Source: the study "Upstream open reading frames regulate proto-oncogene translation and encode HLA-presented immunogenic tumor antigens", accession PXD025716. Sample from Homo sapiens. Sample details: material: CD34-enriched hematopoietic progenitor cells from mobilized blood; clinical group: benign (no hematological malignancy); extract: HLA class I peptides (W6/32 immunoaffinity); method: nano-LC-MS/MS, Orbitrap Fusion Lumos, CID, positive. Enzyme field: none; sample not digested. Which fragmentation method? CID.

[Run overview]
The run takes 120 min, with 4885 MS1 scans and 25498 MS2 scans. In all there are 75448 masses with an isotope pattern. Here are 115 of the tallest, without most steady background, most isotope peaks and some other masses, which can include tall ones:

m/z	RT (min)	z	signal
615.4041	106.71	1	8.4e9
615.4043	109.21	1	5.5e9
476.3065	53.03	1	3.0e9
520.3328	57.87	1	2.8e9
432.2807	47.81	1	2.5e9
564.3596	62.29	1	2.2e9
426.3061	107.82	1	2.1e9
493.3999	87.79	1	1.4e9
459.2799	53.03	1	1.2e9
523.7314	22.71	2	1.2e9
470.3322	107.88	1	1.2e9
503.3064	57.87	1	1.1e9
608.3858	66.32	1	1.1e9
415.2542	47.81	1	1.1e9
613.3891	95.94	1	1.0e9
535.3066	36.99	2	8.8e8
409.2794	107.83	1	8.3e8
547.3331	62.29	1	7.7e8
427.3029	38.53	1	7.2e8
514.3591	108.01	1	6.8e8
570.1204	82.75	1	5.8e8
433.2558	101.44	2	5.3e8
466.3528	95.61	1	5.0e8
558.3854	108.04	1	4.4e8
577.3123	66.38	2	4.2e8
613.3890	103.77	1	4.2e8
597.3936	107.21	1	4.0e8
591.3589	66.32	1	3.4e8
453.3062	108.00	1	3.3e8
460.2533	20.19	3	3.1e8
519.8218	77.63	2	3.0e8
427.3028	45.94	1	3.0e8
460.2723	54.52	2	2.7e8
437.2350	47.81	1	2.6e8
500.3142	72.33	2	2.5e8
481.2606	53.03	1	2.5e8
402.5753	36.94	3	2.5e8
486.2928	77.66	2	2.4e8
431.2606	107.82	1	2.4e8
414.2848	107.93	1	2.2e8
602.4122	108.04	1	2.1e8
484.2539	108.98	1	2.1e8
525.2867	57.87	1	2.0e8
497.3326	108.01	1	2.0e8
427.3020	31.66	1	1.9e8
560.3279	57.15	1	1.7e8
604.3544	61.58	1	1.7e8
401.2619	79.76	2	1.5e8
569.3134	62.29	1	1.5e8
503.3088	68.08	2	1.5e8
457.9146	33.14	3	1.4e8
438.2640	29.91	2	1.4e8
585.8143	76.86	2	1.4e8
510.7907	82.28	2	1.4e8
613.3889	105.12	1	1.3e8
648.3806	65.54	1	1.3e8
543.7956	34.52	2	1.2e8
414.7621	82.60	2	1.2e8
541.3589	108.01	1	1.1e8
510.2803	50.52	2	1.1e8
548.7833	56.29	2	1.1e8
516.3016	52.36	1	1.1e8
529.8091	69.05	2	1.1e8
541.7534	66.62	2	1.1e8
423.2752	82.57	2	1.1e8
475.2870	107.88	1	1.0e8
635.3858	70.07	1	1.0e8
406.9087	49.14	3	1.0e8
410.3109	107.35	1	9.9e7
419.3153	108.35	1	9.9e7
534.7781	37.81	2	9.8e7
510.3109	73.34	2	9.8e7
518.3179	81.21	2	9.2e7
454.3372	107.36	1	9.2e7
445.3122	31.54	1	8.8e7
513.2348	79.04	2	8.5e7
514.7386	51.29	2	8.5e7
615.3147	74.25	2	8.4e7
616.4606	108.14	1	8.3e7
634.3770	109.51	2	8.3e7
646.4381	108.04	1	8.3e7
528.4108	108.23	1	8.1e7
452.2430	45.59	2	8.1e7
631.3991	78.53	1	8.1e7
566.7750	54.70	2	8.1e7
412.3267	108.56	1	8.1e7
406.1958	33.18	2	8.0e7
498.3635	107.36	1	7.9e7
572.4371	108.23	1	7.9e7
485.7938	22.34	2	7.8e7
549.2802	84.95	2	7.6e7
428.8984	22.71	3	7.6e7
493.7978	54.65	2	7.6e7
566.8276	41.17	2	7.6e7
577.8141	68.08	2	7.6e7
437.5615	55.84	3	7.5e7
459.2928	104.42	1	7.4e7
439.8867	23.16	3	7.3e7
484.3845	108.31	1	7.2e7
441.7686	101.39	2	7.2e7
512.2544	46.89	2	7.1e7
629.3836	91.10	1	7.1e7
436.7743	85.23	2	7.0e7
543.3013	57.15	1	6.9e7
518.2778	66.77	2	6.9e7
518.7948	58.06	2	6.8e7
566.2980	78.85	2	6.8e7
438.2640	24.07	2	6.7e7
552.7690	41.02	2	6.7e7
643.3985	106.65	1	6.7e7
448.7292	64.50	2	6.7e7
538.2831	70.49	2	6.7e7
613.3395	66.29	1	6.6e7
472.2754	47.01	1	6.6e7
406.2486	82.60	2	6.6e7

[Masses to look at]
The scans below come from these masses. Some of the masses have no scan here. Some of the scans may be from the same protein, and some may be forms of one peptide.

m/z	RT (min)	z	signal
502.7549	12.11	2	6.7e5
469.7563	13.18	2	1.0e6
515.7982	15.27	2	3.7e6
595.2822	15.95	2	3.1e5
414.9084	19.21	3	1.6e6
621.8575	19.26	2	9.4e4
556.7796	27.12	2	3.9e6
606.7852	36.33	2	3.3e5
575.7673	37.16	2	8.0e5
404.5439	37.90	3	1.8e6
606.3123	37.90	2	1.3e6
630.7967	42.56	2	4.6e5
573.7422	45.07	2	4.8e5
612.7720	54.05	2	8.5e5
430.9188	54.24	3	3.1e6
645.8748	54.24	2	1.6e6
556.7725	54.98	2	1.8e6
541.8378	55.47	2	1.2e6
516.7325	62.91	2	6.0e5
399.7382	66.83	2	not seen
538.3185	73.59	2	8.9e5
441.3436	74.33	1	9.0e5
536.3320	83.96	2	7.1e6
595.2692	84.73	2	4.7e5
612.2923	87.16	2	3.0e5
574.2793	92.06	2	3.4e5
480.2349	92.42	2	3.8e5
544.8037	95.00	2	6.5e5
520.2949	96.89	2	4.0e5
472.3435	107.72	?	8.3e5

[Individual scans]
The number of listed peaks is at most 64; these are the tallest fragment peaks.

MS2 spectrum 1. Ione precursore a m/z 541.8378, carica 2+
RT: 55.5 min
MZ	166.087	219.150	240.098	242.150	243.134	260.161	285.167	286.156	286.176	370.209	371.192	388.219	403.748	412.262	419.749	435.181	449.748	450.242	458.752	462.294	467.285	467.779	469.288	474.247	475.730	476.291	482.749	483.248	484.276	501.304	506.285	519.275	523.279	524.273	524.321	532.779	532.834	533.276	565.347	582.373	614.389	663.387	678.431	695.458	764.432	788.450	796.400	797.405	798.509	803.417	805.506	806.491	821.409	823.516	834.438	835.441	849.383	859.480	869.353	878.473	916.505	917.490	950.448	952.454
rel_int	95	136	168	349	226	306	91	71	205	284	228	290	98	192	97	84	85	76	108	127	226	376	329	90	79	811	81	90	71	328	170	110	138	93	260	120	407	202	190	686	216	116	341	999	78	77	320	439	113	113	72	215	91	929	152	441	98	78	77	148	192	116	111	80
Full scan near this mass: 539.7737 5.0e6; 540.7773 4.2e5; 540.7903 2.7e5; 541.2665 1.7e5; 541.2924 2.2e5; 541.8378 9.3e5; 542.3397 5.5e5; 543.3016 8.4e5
Sequence: QRALLLQQL
Confidence: confident, 99%
Source protein: Cip1-interacting zinc finger protein (CIZ1, Q9ULV3)
Matched peaks: {"260.161": "y2 +QL", "388.219": "y3 +Q", "501.304": "y4 +L", "614.389": "y5 +L", "798.509": "y7 +AL", "285.167": "b2 +QR", "469.288": "b4 +AL", "582.373": "b5 +L", "695.458": "b6 +L", "823.516": "b7 +Q", "412.262": "b7^2", "476.291": "b8^2 +Q", "242.150": "y2-18", "243.134": "y2-17", "370.209": "y3-18", "371.192": "y3-17", "484.276": "y4-17", "565.347": "b5-17", "678.431": "b6-17", "805.506": "b7-18", "806.491": "b7-17", "403.748": "b7-17^2", "467.285": "b8-18^2", "467.779": "b8-17^2", "532.834": "precursor-18^2"}

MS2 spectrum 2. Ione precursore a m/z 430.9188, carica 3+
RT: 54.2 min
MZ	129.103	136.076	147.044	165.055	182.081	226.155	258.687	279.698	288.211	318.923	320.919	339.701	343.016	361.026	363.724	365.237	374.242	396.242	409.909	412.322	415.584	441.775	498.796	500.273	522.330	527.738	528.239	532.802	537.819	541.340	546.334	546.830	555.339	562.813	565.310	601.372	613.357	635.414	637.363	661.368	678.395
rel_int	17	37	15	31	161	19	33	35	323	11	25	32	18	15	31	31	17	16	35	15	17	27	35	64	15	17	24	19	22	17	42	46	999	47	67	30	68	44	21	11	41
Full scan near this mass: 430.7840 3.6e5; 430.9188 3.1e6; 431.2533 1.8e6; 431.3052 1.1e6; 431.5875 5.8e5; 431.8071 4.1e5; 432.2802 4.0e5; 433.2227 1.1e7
Sequence: KEIEILRNLY
Confidence: confident, 98%
Source protein: Tyrosine-protein kinase JAK1 (JAK1, P23458)
Matched peaks: {"182.081": "y1 +Y", "565.310": "y4 +RNL", "678.395": "y5 +L", "339.701": "y5^2", "396.242": "y6^2 +I", "500.273": "b4", "613.357": "b5 +I", "363.724": "b6^2 +L", "441.775": "b7^2 +R", "498.796": "b8^2 +N", "555.339": "b9^2 +L", "661.368": "y5-17", "546.334": "b9-18^2", "546.830": "b9-17^2", "136.076": "immonium Y"}

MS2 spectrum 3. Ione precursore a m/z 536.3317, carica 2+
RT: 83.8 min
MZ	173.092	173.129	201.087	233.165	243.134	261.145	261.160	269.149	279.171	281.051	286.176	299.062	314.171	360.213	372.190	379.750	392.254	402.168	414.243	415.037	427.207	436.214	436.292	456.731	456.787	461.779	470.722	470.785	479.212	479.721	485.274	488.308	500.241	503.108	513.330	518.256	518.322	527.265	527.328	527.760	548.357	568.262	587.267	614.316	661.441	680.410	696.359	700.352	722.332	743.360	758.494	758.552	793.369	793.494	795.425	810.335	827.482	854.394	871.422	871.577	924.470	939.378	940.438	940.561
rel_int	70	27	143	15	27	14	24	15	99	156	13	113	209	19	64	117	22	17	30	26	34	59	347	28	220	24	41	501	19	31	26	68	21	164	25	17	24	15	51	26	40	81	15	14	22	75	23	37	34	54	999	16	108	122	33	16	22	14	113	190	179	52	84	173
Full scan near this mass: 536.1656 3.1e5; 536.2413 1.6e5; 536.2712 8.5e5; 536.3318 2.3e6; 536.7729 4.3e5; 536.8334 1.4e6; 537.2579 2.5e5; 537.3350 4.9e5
Sequence: AELPLRLFL
Confidence: confident, 99%
Source protein: Vacuolar protein sorting-associated protein 35 (VPS35, Q96QK1)
Matched peaks: {"279.171": "y2 +FL", "392.254": "y3 +L", "548.357": "y4 +R", "661.441": "y5 +L", "758.494": "y6 +P", "379.750": "y6^2", "871.577": "y7 +L", "436.292": "y7^2", "201.087": "b2 +AE", "314.171": "b3 +L", "680.410": "b6 +PLR", "793.494": "b7 +L", "940.561": "b8 +F", "470.785": "b8^2", "261.160": "y2-18", "461.779": "b8-18^2", "173.092": "a2", "286.176": "a3", "527.328": "precursor-18^2", "243.134": "internal EL"}

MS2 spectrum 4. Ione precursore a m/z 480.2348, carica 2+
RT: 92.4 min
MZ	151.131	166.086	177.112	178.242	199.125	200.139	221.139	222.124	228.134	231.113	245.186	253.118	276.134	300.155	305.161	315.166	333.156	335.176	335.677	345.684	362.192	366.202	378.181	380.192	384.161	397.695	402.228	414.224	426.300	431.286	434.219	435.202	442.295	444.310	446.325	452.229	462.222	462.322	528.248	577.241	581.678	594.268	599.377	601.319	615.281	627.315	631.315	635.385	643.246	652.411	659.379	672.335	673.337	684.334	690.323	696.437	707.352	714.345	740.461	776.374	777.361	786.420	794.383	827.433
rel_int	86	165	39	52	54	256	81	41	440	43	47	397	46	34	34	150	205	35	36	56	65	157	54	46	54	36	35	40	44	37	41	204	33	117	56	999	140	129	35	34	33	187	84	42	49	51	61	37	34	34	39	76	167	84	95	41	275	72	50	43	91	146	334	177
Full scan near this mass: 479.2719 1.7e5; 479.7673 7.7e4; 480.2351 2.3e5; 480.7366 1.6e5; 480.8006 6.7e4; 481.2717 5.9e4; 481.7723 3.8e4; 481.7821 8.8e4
Sequence: GAFGFNISF
Confidence: confident, 99%
Source protein: Protein diaphanous homolog 1 (DIAPH1, O60610)
Matched peaks: {"166.086": "y1 +F", "253.118": "y2 +S", "366.202": "y3 +I", "627.315": "y5 +FN", "684.334": "y6 +G", "276.134": "b3 +GAF", "333.156": "b4 +G", "594.268": "b6 +FN", "707.352": "b7 +I", "794.383": "b8 +S", "577.241": "b6-17", "690.323": "b7-17", "776.374": "b8-18", "777.361": "b8-17", "305.161": "a4", "315.166": "internal NIS"}

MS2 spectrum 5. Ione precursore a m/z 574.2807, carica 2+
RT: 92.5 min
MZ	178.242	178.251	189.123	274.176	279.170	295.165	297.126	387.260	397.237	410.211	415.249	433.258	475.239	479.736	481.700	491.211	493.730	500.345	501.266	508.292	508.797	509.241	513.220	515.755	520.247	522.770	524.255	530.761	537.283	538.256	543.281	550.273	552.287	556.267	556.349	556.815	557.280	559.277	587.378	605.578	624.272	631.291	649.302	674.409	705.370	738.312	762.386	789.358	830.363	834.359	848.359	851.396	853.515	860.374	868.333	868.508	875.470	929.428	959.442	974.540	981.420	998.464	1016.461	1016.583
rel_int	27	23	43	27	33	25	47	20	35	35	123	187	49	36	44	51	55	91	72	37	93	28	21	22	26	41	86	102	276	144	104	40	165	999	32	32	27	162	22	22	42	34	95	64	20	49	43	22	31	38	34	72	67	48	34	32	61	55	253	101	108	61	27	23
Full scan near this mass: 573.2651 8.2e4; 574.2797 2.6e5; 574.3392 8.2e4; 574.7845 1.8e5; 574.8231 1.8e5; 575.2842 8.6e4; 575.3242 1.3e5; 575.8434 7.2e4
Sequence: no reliable match

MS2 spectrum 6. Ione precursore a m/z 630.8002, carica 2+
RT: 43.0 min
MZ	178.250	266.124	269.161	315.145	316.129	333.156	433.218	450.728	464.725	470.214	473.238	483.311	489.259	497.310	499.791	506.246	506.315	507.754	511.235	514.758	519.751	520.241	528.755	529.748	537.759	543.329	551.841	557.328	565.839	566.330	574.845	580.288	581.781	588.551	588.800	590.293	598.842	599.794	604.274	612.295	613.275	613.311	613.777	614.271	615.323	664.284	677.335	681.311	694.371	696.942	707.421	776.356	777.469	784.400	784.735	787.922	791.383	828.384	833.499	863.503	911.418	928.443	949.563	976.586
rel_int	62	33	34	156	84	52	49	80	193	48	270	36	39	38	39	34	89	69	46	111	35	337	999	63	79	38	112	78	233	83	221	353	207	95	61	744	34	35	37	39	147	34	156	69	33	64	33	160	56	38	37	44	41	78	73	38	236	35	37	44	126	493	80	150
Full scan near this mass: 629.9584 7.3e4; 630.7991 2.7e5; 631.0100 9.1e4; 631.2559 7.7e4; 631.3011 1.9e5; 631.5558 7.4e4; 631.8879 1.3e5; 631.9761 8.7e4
Sequence: REFFPNHQW
Confidence: confident, 99%
Source protein: Tyrosine-protein phosphatase non-receptor type 1 (PTPN1, P18031)
Matched peaks: {"333.156": "y2 +QW", "470.214": "y3 +H", "681.311": "y5 +PN", "828.384": "y6 +F", "433.218": "b3 +REF", "580.288": "b4 +F", "677.335": "b5 +P", "791.383": "b6 +N", "928.443": "b7 +H", "464.725": "b7^2", "528.755": "b8^2 +Q", "315.145": "y2-18", "316.129": "y2-17", "664.284": "y5-17", "911.418": "b7-17", "519.751": "b8-18^2", "520.241": "b8-17^2", "266.124": "internal HQ"}

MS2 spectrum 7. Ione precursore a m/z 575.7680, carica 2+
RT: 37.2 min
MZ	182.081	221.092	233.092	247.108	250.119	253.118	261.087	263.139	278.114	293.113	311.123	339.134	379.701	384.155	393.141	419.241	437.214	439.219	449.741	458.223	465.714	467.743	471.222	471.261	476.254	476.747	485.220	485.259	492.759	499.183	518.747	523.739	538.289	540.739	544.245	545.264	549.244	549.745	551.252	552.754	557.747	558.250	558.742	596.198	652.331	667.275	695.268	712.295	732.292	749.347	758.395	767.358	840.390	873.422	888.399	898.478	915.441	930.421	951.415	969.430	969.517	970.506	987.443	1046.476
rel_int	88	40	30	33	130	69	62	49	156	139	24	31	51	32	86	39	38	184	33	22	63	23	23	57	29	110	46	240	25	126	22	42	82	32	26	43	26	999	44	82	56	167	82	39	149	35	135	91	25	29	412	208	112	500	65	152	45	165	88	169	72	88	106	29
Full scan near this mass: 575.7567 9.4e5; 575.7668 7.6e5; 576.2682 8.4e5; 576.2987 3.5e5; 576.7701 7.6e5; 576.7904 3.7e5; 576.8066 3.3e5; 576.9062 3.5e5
Sequence: NYDPNQRPF
Confidence: confident, 99%
Source protein: Tyrosine-protein kinase JAK1 (JAK1, P23458)
Matched peaks: {"263.139": "y2 +PF", "419.241": "y3 +R", "758.395": "y6 +PNQ", "379.701": "y6^2", "873.422": "y7 +D", "437.214": "y7^2", "518.747": "y8^2 +Y", "278.114": "b2 +NY", "393.141": "b3 +D", "732.292": "b6 +PNQ", "888.399": "b7 +R", "261.087": "b2-17", "250.119": "a2"}
Probable co-eluting peptide: YGYDNVKEY/2 at m/z 575.76, with y1 182.081, b2 221.092, y2 311.123, b3 384.155, y3 439.219, b4 499.183, y4 538.289, y5 652.331, b6 712.295, y6 767.358, b7 840.390, y7 930.421, b8 969.430, y8 987.443

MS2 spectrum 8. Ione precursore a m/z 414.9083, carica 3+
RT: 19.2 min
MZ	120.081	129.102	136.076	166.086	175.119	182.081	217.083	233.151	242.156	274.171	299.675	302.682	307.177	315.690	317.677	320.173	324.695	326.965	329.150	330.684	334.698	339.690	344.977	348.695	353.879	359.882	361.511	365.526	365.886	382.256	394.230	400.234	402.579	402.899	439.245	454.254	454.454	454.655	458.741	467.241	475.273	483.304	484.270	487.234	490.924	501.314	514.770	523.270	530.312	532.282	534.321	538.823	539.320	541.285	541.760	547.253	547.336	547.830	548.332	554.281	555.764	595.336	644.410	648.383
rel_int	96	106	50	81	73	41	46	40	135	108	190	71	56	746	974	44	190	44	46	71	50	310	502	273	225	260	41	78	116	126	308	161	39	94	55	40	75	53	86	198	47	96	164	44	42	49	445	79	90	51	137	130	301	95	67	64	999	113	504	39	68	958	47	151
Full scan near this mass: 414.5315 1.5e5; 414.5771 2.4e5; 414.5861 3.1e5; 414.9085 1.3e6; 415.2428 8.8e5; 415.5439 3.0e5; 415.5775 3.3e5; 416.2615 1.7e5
Sequence: RYFKTPRKF
Confidence: confident, 99%
Source protein: Cip1-interacting zinc finger protein (CIZ1, Q9ULV3)
Matched peaks: {"166.086": "y1 +F", "547.336": "y4 +PRK", "274.171": "y4^2", "648.383": "y5 +T", "324.695": "y5^2", "320.173": "b2 +RY", "467.241": "b3 +F", "595.336": "b4 +K", "348.695": "b5^2 +T", "475.273": "b7^2 +PR", "539.320": "b8^2 +K", "530.312": "y4-17", "315.690": "y5-18^2", "339.690": "b5-18^2", "439.245": "a3", "382.256": "internal PRK", "483.304": "internal KTPR", "120.081": "immonium F", "136.076": "immonium Y"}

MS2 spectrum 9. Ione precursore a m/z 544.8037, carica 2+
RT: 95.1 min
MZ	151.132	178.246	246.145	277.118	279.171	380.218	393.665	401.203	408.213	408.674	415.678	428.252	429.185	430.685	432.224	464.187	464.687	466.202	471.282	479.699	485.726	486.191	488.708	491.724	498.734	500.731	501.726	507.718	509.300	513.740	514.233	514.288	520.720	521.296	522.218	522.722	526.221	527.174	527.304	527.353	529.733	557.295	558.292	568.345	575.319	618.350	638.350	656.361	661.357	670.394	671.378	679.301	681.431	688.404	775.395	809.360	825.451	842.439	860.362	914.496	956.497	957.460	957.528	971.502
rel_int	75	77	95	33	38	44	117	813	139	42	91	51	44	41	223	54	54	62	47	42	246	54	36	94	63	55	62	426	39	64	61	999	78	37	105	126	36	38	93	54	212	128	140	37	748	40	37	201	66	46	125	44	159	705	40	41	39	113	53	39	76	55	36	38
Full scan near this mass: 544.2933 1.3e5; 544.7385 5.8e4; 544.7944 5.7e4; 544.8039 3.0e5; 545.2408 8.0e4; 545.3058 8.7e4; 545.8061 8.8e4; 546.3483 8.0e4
Sequence: SLLNFLPEGV
Confidence: confident, 99%
Source protein: Terminal nucleotidyltransferase 5C (TENT5C, Q5VWP2)
Matched peaks: {"401.203": "y4", "514.288": "y5 +L", "661.357": "y6 +F", "775.395": "y7 +N", "428.252": "b4", "575.319": "b5 +F", "688.404": "b6 +L", "914.496": "b8 +PE", "558.292": "b5-17", "670.394": "b6-18", "671.378": "b6-17"}
Probable co-eluting peptide: SILDQVWNI/2 at m/z 544.29, with y2 246.145, y3 432.224, b5 557.295, b6 656.361, b7 842.439

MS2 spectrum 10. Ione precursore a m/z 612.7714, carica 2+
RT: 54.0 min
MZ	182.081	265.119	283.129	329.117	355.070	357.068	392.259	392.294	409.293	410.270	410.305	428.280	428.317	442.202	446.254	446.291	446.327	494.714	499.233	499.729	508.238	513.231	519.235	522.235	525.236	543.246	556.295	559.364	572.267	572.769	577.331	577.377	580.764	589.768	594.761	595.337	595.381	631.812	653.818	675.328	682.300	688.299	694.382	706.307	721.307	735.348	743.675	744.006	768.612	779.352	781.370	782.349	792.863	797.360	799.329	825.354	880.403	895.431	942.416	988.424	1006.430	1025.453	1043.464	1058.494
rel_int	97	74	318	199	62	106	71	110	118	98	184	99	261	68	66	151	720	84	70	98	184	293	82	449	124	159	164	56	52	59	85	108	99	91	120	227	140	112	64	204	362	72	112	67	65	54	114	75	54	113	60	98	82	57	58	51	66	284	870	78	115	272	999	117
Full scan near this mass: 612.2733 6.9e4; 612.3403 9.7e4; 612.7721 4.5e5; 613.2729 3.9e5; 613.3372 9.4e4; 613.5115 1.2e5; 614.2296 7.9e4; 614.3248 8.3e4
Sequence: FAYHYPYTY
Confidence: confident, 99%
Source protein: Cytosolic carboxypeptidase 1 (AGTPBP1, Q9UPW5)
Matched peaks: {"182.081": "y1 +Y", "283.129": "y2 +T", "543.246": "y4 +PY", "706.307": "y5 +Y", "1006.430": "y7 +YH", "519.235": "b4", "682.300": "b5 +Y", "779.352": "b6 +P", "942.416": "b7 +Y", "1043.464": "b8 +T", "522.235": "b8^2", "265.119": "y2-18", "525.236": "y4-18", "688.299": "y5-18", "825.354": "y6-18", "988.424": "y7-18", "494.714": "y7-18^2", "1025.453": "b8-18", "513.231": "b8-18^2"}

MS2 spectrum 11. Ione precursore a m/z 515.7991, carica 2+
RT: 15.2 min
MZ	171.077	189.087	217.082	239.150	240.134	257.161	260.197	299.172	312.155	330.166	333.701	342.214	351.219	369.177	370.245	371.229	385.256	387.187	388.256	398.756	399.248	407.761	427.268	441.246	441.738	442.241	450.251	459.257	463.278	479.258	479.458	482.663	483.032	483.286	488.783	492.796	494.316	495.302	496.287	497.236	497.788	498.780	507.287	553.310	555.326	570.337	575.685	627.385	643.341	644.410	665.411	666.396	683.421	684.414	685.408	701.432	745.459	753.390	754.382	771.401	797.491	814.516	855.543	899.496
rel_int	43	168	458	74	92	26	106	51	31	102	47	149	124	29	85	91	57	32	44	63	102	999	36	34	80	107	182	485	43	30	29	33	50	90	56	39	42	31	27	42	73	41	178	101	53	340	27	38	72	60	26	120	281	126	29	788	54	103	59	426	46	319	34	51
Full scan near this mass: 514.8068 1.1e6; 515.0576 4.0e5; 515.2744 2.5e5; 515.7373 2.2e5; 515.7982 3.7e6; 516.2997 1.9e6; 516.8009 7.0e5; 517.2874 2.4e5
Sequence: SEIGQKQKL
Confidence: confident, 99%
Source protein: Beta-parvin (PARVB, Q9HBI1)
Matched peaks: {"260.197": "y2 +KL", "388.256": "y3 +Q", "644.410": "y5 +QK", "701.432": "y6 +G", "351.219": "y6^2", "814.516": "y7 +I", "407.761": "y7^2", "217.082": "b2 +SE", "330.166": "b3 +I", "387.187": "b4 +G", "643.341": "b6 +QK", "771.401": "b7 +Q", "899.496": "b8 +K", "450.251": "b8^2", "370.245": "y3-18", "371.229": "y3-17", "627.385": "y5-17", "797.491": "y7-17", "399.248": "y7-17^2", "463.278": "y8-18^2", "312.155": "b3-18", "369.177": "b4-18", "497.236": "b5-18", "753.390": "b7-18", "441.246": "b8-18^2", "441.738": "b8-17^2", "189.087": "a2", "507.287": "precursor-17^2", "257.161": "internal QK", "299.172": "internal IGQ", "385.256": "internal KQK", "427.268": "internal IGQK", "442.241": "internal GQKQ"}

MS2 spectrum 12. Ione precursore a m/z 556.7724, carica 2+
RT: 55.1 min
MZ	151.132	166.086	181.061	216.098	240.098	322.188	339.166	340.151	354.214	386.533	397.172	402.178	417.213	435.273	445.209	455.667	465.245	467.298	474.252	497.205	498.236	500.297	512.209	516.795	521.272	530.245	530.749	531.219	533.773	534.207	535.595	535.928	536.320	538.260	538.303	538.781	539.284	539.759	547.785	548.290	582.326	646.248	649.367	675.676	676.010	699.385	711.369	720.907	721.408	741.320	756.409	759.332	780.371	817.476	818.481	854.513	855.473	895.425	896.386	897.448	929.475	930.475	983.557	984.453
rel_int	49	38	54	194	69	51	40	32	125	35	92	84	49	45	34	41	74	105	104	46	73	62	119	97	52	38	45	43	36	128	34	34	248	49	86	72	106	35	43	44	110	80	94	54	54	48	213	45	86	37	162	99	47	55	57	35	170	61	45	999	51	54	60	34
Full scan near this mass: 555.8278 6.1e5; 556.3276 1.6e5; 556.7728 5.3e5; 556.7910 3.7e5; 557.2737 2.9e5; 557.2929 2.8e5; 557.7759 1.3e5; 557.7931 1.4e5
Sequence: SQWEDIHVV
Confidence: confident, 99%
Source protein: Rho GTPase-activating protein 15 (ARHGAP15, Q53QZ3)
Matched peaks: {"354.214": "y3 +HVV", "467.298": "y4 +I", "582.326": "y5 +D", "711.369": "y6 +E", "897.448": "y7 +W", "216.098": "b2 +SQ", "402.178": "b3 +W", "531.219": "b4 +E", "646.248": "b5 +D", "759.332": "b6 +I", "896.386": "b7 +H", "498.236": "b8^2 +V", "741.320": "b6-18", "465.245": "internal DIHV"}
Probable co-eluting peptide: QEVGYTIRF/2 at m/z 556.79, with y1 166.086, y2 322.188, y3 435.273, y4 536.320, y5 699.385, y6 756.409, y7 855.473

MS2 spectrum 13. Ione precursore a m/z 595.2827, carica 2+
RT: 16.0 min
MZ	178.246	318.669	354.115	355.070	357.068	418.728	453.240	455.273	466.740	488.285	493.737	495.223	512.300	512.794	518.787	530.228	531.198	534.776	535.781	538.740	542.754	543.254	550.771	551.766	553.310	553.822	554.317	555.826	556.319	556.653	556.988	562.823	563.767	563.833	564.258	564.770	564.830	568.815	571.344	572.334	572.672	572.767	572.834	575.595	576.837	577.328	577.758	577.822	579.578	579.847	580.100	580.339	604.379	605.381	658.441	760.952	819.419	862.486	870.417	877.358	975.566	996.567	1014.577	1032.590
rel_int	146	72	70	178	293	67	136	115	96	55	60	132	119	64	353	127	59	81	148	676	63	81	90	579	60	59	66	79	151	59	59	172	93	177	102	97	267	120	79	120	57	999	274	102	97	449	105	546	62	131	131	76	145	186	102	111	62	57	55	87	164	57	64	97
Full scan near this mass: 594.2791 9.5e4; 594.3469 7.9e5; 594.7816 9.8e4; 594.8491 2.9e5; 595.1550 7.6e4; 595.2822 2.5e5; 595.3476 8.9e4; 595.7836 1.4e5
Sequence: none found

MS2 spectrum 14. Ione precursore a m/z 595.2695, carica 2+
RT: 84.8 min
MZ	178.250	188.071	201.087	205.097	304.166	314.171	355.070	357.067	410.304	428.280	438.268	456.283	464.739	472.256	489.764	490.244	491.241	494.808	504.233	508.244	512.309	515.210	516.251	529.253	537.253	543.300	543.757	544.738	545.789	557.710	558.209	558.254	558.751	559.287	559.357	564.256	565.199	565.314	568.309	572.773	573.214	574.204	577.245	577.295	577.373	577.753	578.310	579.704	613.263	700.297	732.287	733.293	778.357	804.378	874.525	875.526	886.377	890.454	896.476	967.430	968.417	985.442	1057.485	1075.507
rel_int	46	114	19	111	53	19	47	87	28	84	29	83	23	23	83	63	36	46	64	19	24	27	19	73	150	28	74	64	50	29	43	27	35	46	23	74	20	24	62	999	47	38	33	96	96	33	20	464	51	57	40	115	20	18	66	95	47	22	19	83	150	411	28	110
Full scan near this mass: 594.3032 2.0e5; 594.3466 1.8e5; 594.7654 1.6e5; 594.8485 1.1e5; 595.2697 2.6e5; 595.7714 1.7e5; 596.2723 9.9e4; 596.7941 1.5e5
Sequence: YFTSNSWVW
Confidence: confident, 99%
Source protein: Fatty acyl-CoA reductase 1 (FAR1, Q8WVX9)
Matched peaks: {"205.097": "y1 +W", "304.166": "y2 +V", "490.244": "y3 +W", "778.357": "y6 +SNS", "613.263": "b5", "700.297": "b6 +S", "886.377": "b7 +W", "985.442": "b8 +V", "967.430": "b8-18", "968.417": "b8-17"}

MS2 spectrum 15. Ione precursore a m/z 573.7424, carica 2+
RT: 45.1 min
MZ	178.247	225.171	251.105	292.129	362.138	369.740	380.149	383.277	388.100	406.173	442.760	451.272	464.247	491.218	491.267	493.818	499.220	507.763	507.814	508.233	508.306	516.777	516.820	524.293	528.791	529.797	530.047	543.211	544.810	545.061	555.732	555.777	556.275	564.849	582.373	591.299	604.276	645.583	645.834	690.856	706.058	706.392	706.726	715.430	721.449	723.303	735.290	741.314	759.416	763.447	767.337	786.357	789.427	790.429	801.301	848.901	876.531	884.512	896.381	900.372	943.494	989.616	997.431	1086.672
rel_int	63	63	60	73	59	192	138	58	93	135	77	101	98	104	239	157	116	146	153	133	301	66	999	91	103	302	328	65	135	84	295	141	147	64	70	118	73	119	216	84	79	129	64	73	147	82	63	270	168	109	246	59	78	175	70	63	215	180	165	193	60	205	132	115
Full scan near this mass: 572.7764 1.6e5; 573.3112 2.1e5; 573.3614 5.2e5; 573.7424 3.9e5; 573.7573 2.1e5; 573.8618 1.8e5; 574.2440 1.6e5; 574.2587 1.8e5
Sequence: QYNPTYETM
Confidence: confident, 99%
Source protein: Pre-mRNA-processing factor 17 (CDC40, O60508)
Matched peaks: {"251.105": "y2 +TM", "380.149": "y3 +E", "543.211": "y4 +Y", "741.314": "y6 +PT", "292.129": "b2 +QY", "406.173": "b3 +N", "604.276": "b5 +PT", "767.337": "b6 +Y", "896.381": "b7 +E", "997.431": "b8 +T", "362.138": "y3-18", "723.303": "y6-18"}
Probable co-eluting peptide: RLIAQRYLL/2 at m/z 573.36, with b3 383.277, b5 582.373, y6 763.447, y7 876.531, y8 989.616

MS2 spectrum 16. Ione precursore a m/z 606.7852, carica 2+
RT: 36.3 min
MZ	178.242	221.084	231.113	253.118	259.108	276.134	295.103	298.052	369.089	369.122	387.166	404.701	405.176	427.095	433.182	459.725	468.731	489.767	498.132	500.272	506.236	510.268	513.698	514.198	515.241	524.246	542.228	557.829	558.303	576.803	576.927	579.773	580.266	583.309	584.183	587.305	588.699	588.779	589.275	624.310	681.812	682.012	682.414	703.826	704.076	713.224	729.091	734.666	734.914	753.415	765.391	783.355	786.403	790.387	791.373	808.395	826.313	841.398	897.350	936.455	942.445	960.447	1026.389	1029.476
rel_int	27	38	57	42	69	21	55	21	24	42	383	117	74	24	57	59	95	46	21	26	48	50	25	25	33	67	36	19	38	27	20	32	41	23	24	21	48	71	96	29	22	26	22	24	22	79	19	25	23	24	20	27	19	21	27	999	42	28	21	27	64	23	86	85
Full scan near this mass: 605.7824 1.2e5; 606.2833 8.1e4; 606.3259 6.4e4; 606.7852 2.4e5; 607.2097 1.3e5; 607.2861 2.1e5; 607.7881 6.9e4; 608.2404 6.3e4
Sequence: EFQPSNRTSF
Confidence: confident, 99%
Source protein: Tyrosine-protein kinase JAK1 (JAK1, P23458)
Matched peaks: {"253.118": "y2 +SF", "510.268": "y4 +RT", "624.310": "y5 +N", "808.395": "y7 +PS", "404.701": "y7^2", "936.455": "y8 +Q", "468.731": "y8^2", "405.176": "b3 +EFQ", "960.447": "b8", "524.246": "b9^2 +S", "790.387": "y7-18", "791.373": "y7-17", "459.725": "y8-18^2", "259.108": "b2-18", "387.166": "b3-18", "841.398": "b7-18", "942.445": "b8-18", "1029.476": "b9-18", "515.241": "b9-18^2", "276.134": "internal FQ"}

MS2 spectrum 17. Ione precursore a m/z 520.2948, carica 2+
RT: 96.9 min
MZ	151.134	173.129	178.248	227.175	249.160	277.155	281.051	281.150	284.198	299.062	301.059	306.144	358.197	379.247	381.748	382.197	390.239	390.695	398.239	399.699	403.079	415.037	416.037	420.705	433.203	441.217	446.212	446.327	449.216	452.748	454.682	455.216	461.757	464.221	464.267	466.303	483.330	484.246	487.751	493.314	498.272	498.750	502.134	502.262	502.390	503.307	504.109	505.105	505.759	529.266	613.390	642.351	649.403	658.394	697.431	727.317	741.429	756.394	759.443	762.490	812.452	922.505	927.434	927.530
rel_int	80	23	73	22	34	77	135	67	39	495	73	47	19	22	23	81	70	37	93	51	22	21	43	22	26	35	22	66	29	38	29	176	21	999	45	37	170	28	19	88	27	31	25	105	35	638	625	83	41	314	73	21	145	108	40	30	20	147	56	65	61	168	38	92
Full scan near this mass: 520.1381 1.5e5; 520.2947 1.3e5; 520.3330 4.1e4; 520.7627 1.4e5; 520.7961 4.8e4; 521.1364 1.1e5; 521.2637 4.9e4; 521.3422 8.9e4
Sequence: GLIGGLFTYV
Confidence: confident, 99%
Source protein: ER membrane protein complex subunit 6 (EMC6, Q9BV81)
Matched peaks: {"281.150": "y2 +YV", "382.197": "y3 +T", "529.266": "y4 +F", "642.351": "y5 +L", "756.394": "y7 +GG", "284.198": "b3 +GLI", "398.239": "b5 +GG", "658.394": "b7 +LF", "759.443": "b8 +T", "922.505": "b9 +Y", "493.314": "b6-18", "741.429": "b8-18"}

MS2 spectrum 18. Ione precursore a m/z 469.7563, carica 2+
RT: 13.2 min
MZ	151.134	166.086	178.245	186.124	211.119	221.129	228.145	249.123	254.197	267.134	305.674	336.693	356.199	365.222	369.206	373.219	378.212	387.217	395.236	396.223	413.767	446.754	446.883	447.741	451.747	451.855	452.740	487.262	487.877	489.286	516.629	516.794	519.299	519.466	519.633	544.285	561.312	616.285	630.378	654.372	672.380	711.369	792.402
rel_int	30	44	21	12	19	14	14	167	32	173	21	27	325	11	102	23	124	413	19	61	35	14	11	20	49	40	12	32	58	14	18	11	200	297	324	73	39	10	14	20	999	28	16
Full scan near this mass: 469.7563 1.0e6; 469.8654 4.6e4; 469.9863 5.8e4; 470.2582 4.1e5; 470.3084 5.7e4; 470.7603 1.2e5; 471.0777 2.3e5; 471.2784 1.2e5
Sequence: ARTGTGKTF
Confidence: confident, 99%
Source protein: Nucleolar RNA helicase 2 (DDX21, Q9NR30) (or a close relative)
Matched peaks: {"166.086": "y1 +F", "267.134": "y2 +T", "711.369": "y7", "228.145": "b2 +AR", "487.262": "b5 +TGT", "544.285": "b6 +G", "672.380": "b7 +K", "336.693": "b7^2", "387.217": "b8^2 +T", "249.123": "y2-18", "211.119": "b2-17", "654.372": "b7-18", "378.212": "b8-18^2", "186.124": "internal GK"}

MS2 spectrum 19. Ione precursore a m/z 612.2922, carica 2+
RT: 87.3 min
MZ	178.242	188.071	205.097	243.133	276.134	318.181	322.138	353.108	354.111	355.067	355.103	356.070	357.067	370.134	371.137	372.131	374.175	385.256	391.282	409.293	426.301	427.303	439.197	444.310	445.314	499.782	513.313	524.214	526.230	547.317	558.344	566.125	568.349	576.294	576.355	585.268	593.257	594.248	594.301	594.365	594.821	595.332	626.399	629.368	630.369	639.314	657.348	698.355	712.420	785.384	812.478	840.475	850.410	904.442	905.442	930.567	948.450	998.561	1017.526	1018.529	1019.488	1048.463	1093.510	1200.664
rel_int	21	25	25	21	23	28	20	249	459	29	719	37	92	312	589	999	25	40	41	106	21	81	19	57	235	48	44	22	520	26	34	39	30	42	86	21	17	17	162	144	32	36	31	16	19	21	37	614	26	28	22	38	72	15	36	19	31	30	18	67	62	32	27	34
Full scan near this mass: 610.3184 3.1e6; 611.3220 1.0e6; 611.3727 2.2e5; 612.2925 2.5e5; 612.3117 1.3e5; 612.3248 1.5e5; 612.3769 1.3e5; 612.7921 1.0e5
Sequence: IEMPNISYAW
Confidence: confident, 99%
Source protein: Nucleolar RNA helicase 2 (DDX21, Q9NR30)
Matched peaks: {"205.097": "y1 +W", "276.134": "y2 +A", "439.197": "y3 +Y", "526.230": "y4 +S", "639.314": "y5 +I", "850.410": "y7 +PN", "243.133": "b2 +IE", "374.175": "b3 +M", "585.268": "b5 +PN", "698.355": "b6 +I", "785.384": "b7 +S", "948.450": "b8 +Y", "1019.488": "b9 +A", "322.138": "internal SYA"}

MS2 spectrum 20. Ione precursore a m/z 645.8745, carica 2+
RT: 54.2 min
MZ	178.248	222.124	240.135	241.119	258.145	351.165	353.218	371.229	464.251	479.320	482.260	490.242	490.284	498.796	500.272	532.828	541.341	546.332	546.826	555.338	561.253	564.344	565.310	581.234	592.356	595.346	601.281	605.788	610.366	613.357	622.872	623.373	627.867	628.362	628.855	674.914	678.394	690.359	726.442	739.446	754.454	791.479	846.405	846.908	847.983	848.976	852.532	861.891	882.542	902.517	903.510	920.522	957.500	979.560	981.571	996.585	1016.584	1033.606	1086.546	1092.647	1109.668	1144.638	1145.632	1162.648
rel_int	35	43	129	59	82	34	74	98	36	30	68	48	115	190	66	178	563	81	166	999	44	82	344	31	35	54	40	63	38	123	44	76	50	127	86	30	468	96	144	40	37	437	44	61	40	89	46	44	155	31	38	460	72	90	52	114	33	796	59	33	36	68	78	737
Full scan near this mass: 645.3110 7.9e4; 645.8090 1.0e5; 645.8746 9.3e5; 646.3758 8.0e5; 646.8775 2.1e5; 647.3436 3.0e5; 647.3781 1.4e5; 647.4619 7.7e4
Same neutral mass as scan 2, in a different charge state and at about the same time. The peaks in common include scan 2's b4, b5, b8^2, b9^2, y4 and y5.
Sequence: KEIEILRNLY
Confidence: confident, 99%
Source protein: Tyrosine-protein kinase JAK1 (JAK1, P23458)
Matched peaks: {"565.310": "y4", "678.394": "y5 +L", "791.479": "y6 +I", "920.522": "y7 +E", "1033.606": "y8 +I", "1162.648": "y9 +E", "258.145": "b2 +KE", "371.229": "b3 +I", "500.272": "b4 +E", "613.357": "b5 +I", "726.442": "b6 +L", "882.542": "b7 +R", "996.585": "b8 +N", "498.796": "b8^2", "1109.668": "b9 +L", "555.338": "b9^2", "902.517": "y7-18", "1016.584": "y8-17", "1144.638": "y9-18", "240.135": "b2-18", "241.119": "b2-17", "353.218": "b3-18", "482.260": "b4-18", "595.346": "b5-18", "979.560": "b8-17", "490.284": "b8-17^2", "1092.647": "b9-17", "546.332": "b9-18^2", "546.826": "b9-17^2", "1145.632": "y9-18 M+1"}

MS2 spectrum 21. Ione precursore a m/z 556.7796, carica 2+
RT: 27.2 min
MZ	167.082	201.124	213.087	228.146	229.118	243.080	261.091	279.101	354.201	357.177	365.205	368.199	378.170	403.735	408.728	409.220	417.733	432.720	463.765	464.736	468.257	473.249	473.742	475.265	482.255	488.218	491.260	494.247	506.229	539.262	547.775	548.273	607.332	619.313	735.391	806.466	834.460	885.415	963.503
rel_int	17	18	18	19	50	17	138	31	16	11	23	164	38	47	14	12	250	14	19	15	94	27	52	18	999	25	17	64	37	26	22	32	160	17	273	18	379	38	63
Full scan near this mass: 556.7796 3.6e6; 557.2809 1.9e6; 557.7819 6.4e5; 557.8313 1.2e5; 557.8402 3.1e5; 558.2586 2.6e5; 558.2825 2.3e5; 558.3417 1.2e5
Sequence: ARHELQVEM
Confidence: confident, 99%
Source protein: Protein diaphanous homolog 1 (DIAPH1, O60610)
Matched peaks: {"279.101": "y2 +EM", "378.170": "y3 +V", "506.229": "y4 +Q", "619.313": "y5 +L", "885.415": "y7 +HE", "228.146": "b2 +AR", "365.205": "b3 +H", "494.247": "b4 +E", "607.332": "b5 +L", "735.391": "b6 +Q", "368.199": "b6^2", "834.460": "b7 +V", "417.733": "b7^2", "963.503": "b8 +E", "482.255": "b8^2", "261.091": "y2-18", "488.218": "y4-18", "408.728": "b7-18^2", "409.220": "b7-17^2", "473.249": "b8-18^2", "473.742": "b8-17^2", "806.466": "a7", "547.775": "precursor-18^2", "201.124": "internal VE-28", "229.118": "internal VE", "357.177": "internal QVE"}

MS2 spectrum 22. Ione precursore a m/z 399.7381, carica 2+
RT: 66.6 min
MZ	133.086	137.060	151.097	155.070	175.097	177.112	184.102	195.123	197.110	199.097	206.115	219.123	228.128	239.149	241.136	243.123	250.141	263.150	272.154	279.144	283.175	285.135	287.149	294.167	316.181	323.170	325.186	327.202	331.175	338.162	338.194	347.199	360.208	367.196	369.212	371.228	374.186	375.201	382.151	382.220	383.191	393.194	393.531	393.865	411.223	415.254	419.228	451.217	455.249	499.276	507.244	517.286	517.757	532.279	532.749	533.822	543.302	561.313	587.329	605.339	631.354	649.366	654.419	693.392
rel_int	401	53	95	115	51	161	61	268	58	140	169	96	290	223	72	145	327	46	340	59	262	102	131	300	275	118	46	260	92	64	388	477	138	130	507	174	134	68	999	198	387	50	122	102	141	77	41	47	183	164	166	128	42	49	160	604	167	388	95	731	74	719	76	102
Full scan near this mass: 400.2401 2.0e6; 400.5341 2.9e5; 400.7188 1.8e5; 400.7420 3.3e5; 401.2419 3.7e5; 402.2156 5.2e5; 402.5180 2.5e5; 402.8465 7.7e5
Sequence: not identified

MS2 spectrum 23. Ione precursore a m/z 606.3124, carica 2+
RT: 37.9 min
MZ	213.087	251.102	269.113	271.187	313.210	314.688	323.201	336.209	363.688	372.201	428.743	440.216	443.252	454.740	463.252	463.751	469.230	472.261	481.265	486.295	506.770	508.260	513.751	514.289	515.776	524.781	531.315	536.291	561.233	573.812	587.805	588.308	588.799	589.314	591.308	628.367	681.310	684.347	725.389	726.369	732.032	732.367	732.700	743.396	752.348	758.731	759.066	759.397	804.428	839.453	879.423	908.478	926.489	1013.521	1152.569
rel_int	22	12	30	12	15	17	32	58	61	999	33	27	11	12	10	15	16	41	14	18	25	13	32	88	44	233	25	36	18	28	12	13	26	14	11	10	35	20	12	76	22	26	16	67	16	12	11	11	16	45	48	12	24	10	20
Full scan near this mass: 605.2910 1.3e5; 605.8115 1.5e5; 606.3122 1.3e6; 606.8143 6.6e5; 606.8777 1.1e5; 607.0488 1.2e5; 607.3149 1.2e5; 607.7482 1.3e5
Sequence: RRFAPDISSY
Confidence: confident, 99%
Source protein: BLOC-2 complex member HPS3 (HPS3, Q969F9)
Matched peaks: {"269.113": "y2 +SY", "469.230": "y4 +IS", "681.310": "y6 +PD", "752.348": "y7 +A", "313.210": "b2 +RR", "531.315": "b4 +FA", "628.367": "b5 +P", "314.688": "b5^2", "743.396": "b6 +D", "372.201": "b6^2", "428.743": "b7^2 +I", "472.261": "b8^2 +S", "515.776": "b9^2 +S", "251.102": "y2-18", "443.252": "b3-17", "514.289": "b4-17", "725.389": "b6-18", "726.369": "b6-17", "363.688": "b6-17^2", "839.453": "b7-17", "926.489": "b8-17", "463.252": "b8-18^2", "463.751": "b8-17^2", "1013.521": "b9-17", "506.770": "b9-18^2", "213.087": "internal PD"}

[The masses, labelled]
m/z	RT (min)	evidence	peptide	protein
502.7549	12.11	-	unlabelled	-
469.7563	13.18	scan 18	ARTGTGKTF	DDX21 (or a close relative)
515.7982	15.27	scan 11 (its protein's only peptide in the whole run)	SEIGQKQKL	PARVB (rests on one peptide)
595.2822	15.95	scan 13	unlabelled	-
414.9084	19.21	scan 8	RYFKTPRKF	CIZ1
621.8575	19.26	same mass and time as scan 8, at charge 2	RYFKTPRKF	CIZ1
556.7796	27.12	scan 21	ARHELQVEM	DIAPH1
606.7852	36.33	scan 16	EFQPSNRTSF	JAK1
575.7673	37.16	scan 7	NYDPNQRPF	JAK1
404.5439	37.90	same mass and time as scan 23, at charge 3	RRFAPDISSY	HPS3
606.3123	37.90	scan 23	RRFAPDISSY	HPS3
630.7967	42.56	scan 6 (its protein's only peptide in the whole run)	REFFPNHQW	PTPN1 (rests on one peptide)
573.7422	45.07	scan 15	QYNPTYETM	CDC40
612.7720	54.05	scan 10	FAYHYPYTY	AGTPBP1
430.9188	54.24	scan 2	KEIEILRNLY	JAK1
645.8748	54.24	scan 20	KEIEILRNLY	JAK1
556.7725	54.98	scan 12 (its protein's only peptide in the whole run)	SQWEDIHVV	ARHGAP15 (rests on one peptide)
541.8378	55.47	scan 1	QRALLLQQL	CIZ1
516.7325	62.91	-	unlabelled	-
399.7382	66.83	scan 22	unlabelled	-
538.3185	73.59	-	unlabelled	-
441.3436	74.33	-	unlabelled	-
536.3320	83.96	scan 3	AELPLRLFL	VPS35
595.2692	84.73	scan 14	YFTSNSWVW	FAR1
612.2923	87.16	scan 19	IEMPNISYAW	DDX21
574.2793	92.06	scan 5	unlabelled	-
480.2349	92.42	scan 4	GAFGFNISF	DIAPH1
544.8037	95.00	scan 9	SLLNFLPEGV	TENT5C
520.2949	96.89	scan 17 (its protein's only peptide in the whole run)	GLIGGLFTYV	EMC6 (rests on one peptide)
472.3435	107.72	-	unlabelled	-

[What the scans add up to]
- Scans 1 and 8: 2 peptides of Cip1-interacting zinc finger protein (CIZ1, Q9ULV3). These scans cover residues 86-94 and 692-700 of its 898 residues.
- Scans 2, 7, 16 and 20: 3 peptides of Tyrosine-protein kinase JAK1 (JAK1, P23458). These scans cover residues 829-837, 924-933 and 1133-1142 of its 1154 residues.
- Scans 4 and 21: 2 peptides of Protein diaphanous homolog 1 (DIAPH1, O60610). These scans cover residues 494-502 and 995-1003 of its 1272 residues.
- Scans 18 and 19: 2 peptides of Nucleolar RNA helicase 2 (DDX21, Q9NR30). These scans cover residues 230-238 and 645-654 of its 783 residues. 1 of the peptides could also come from a close relative.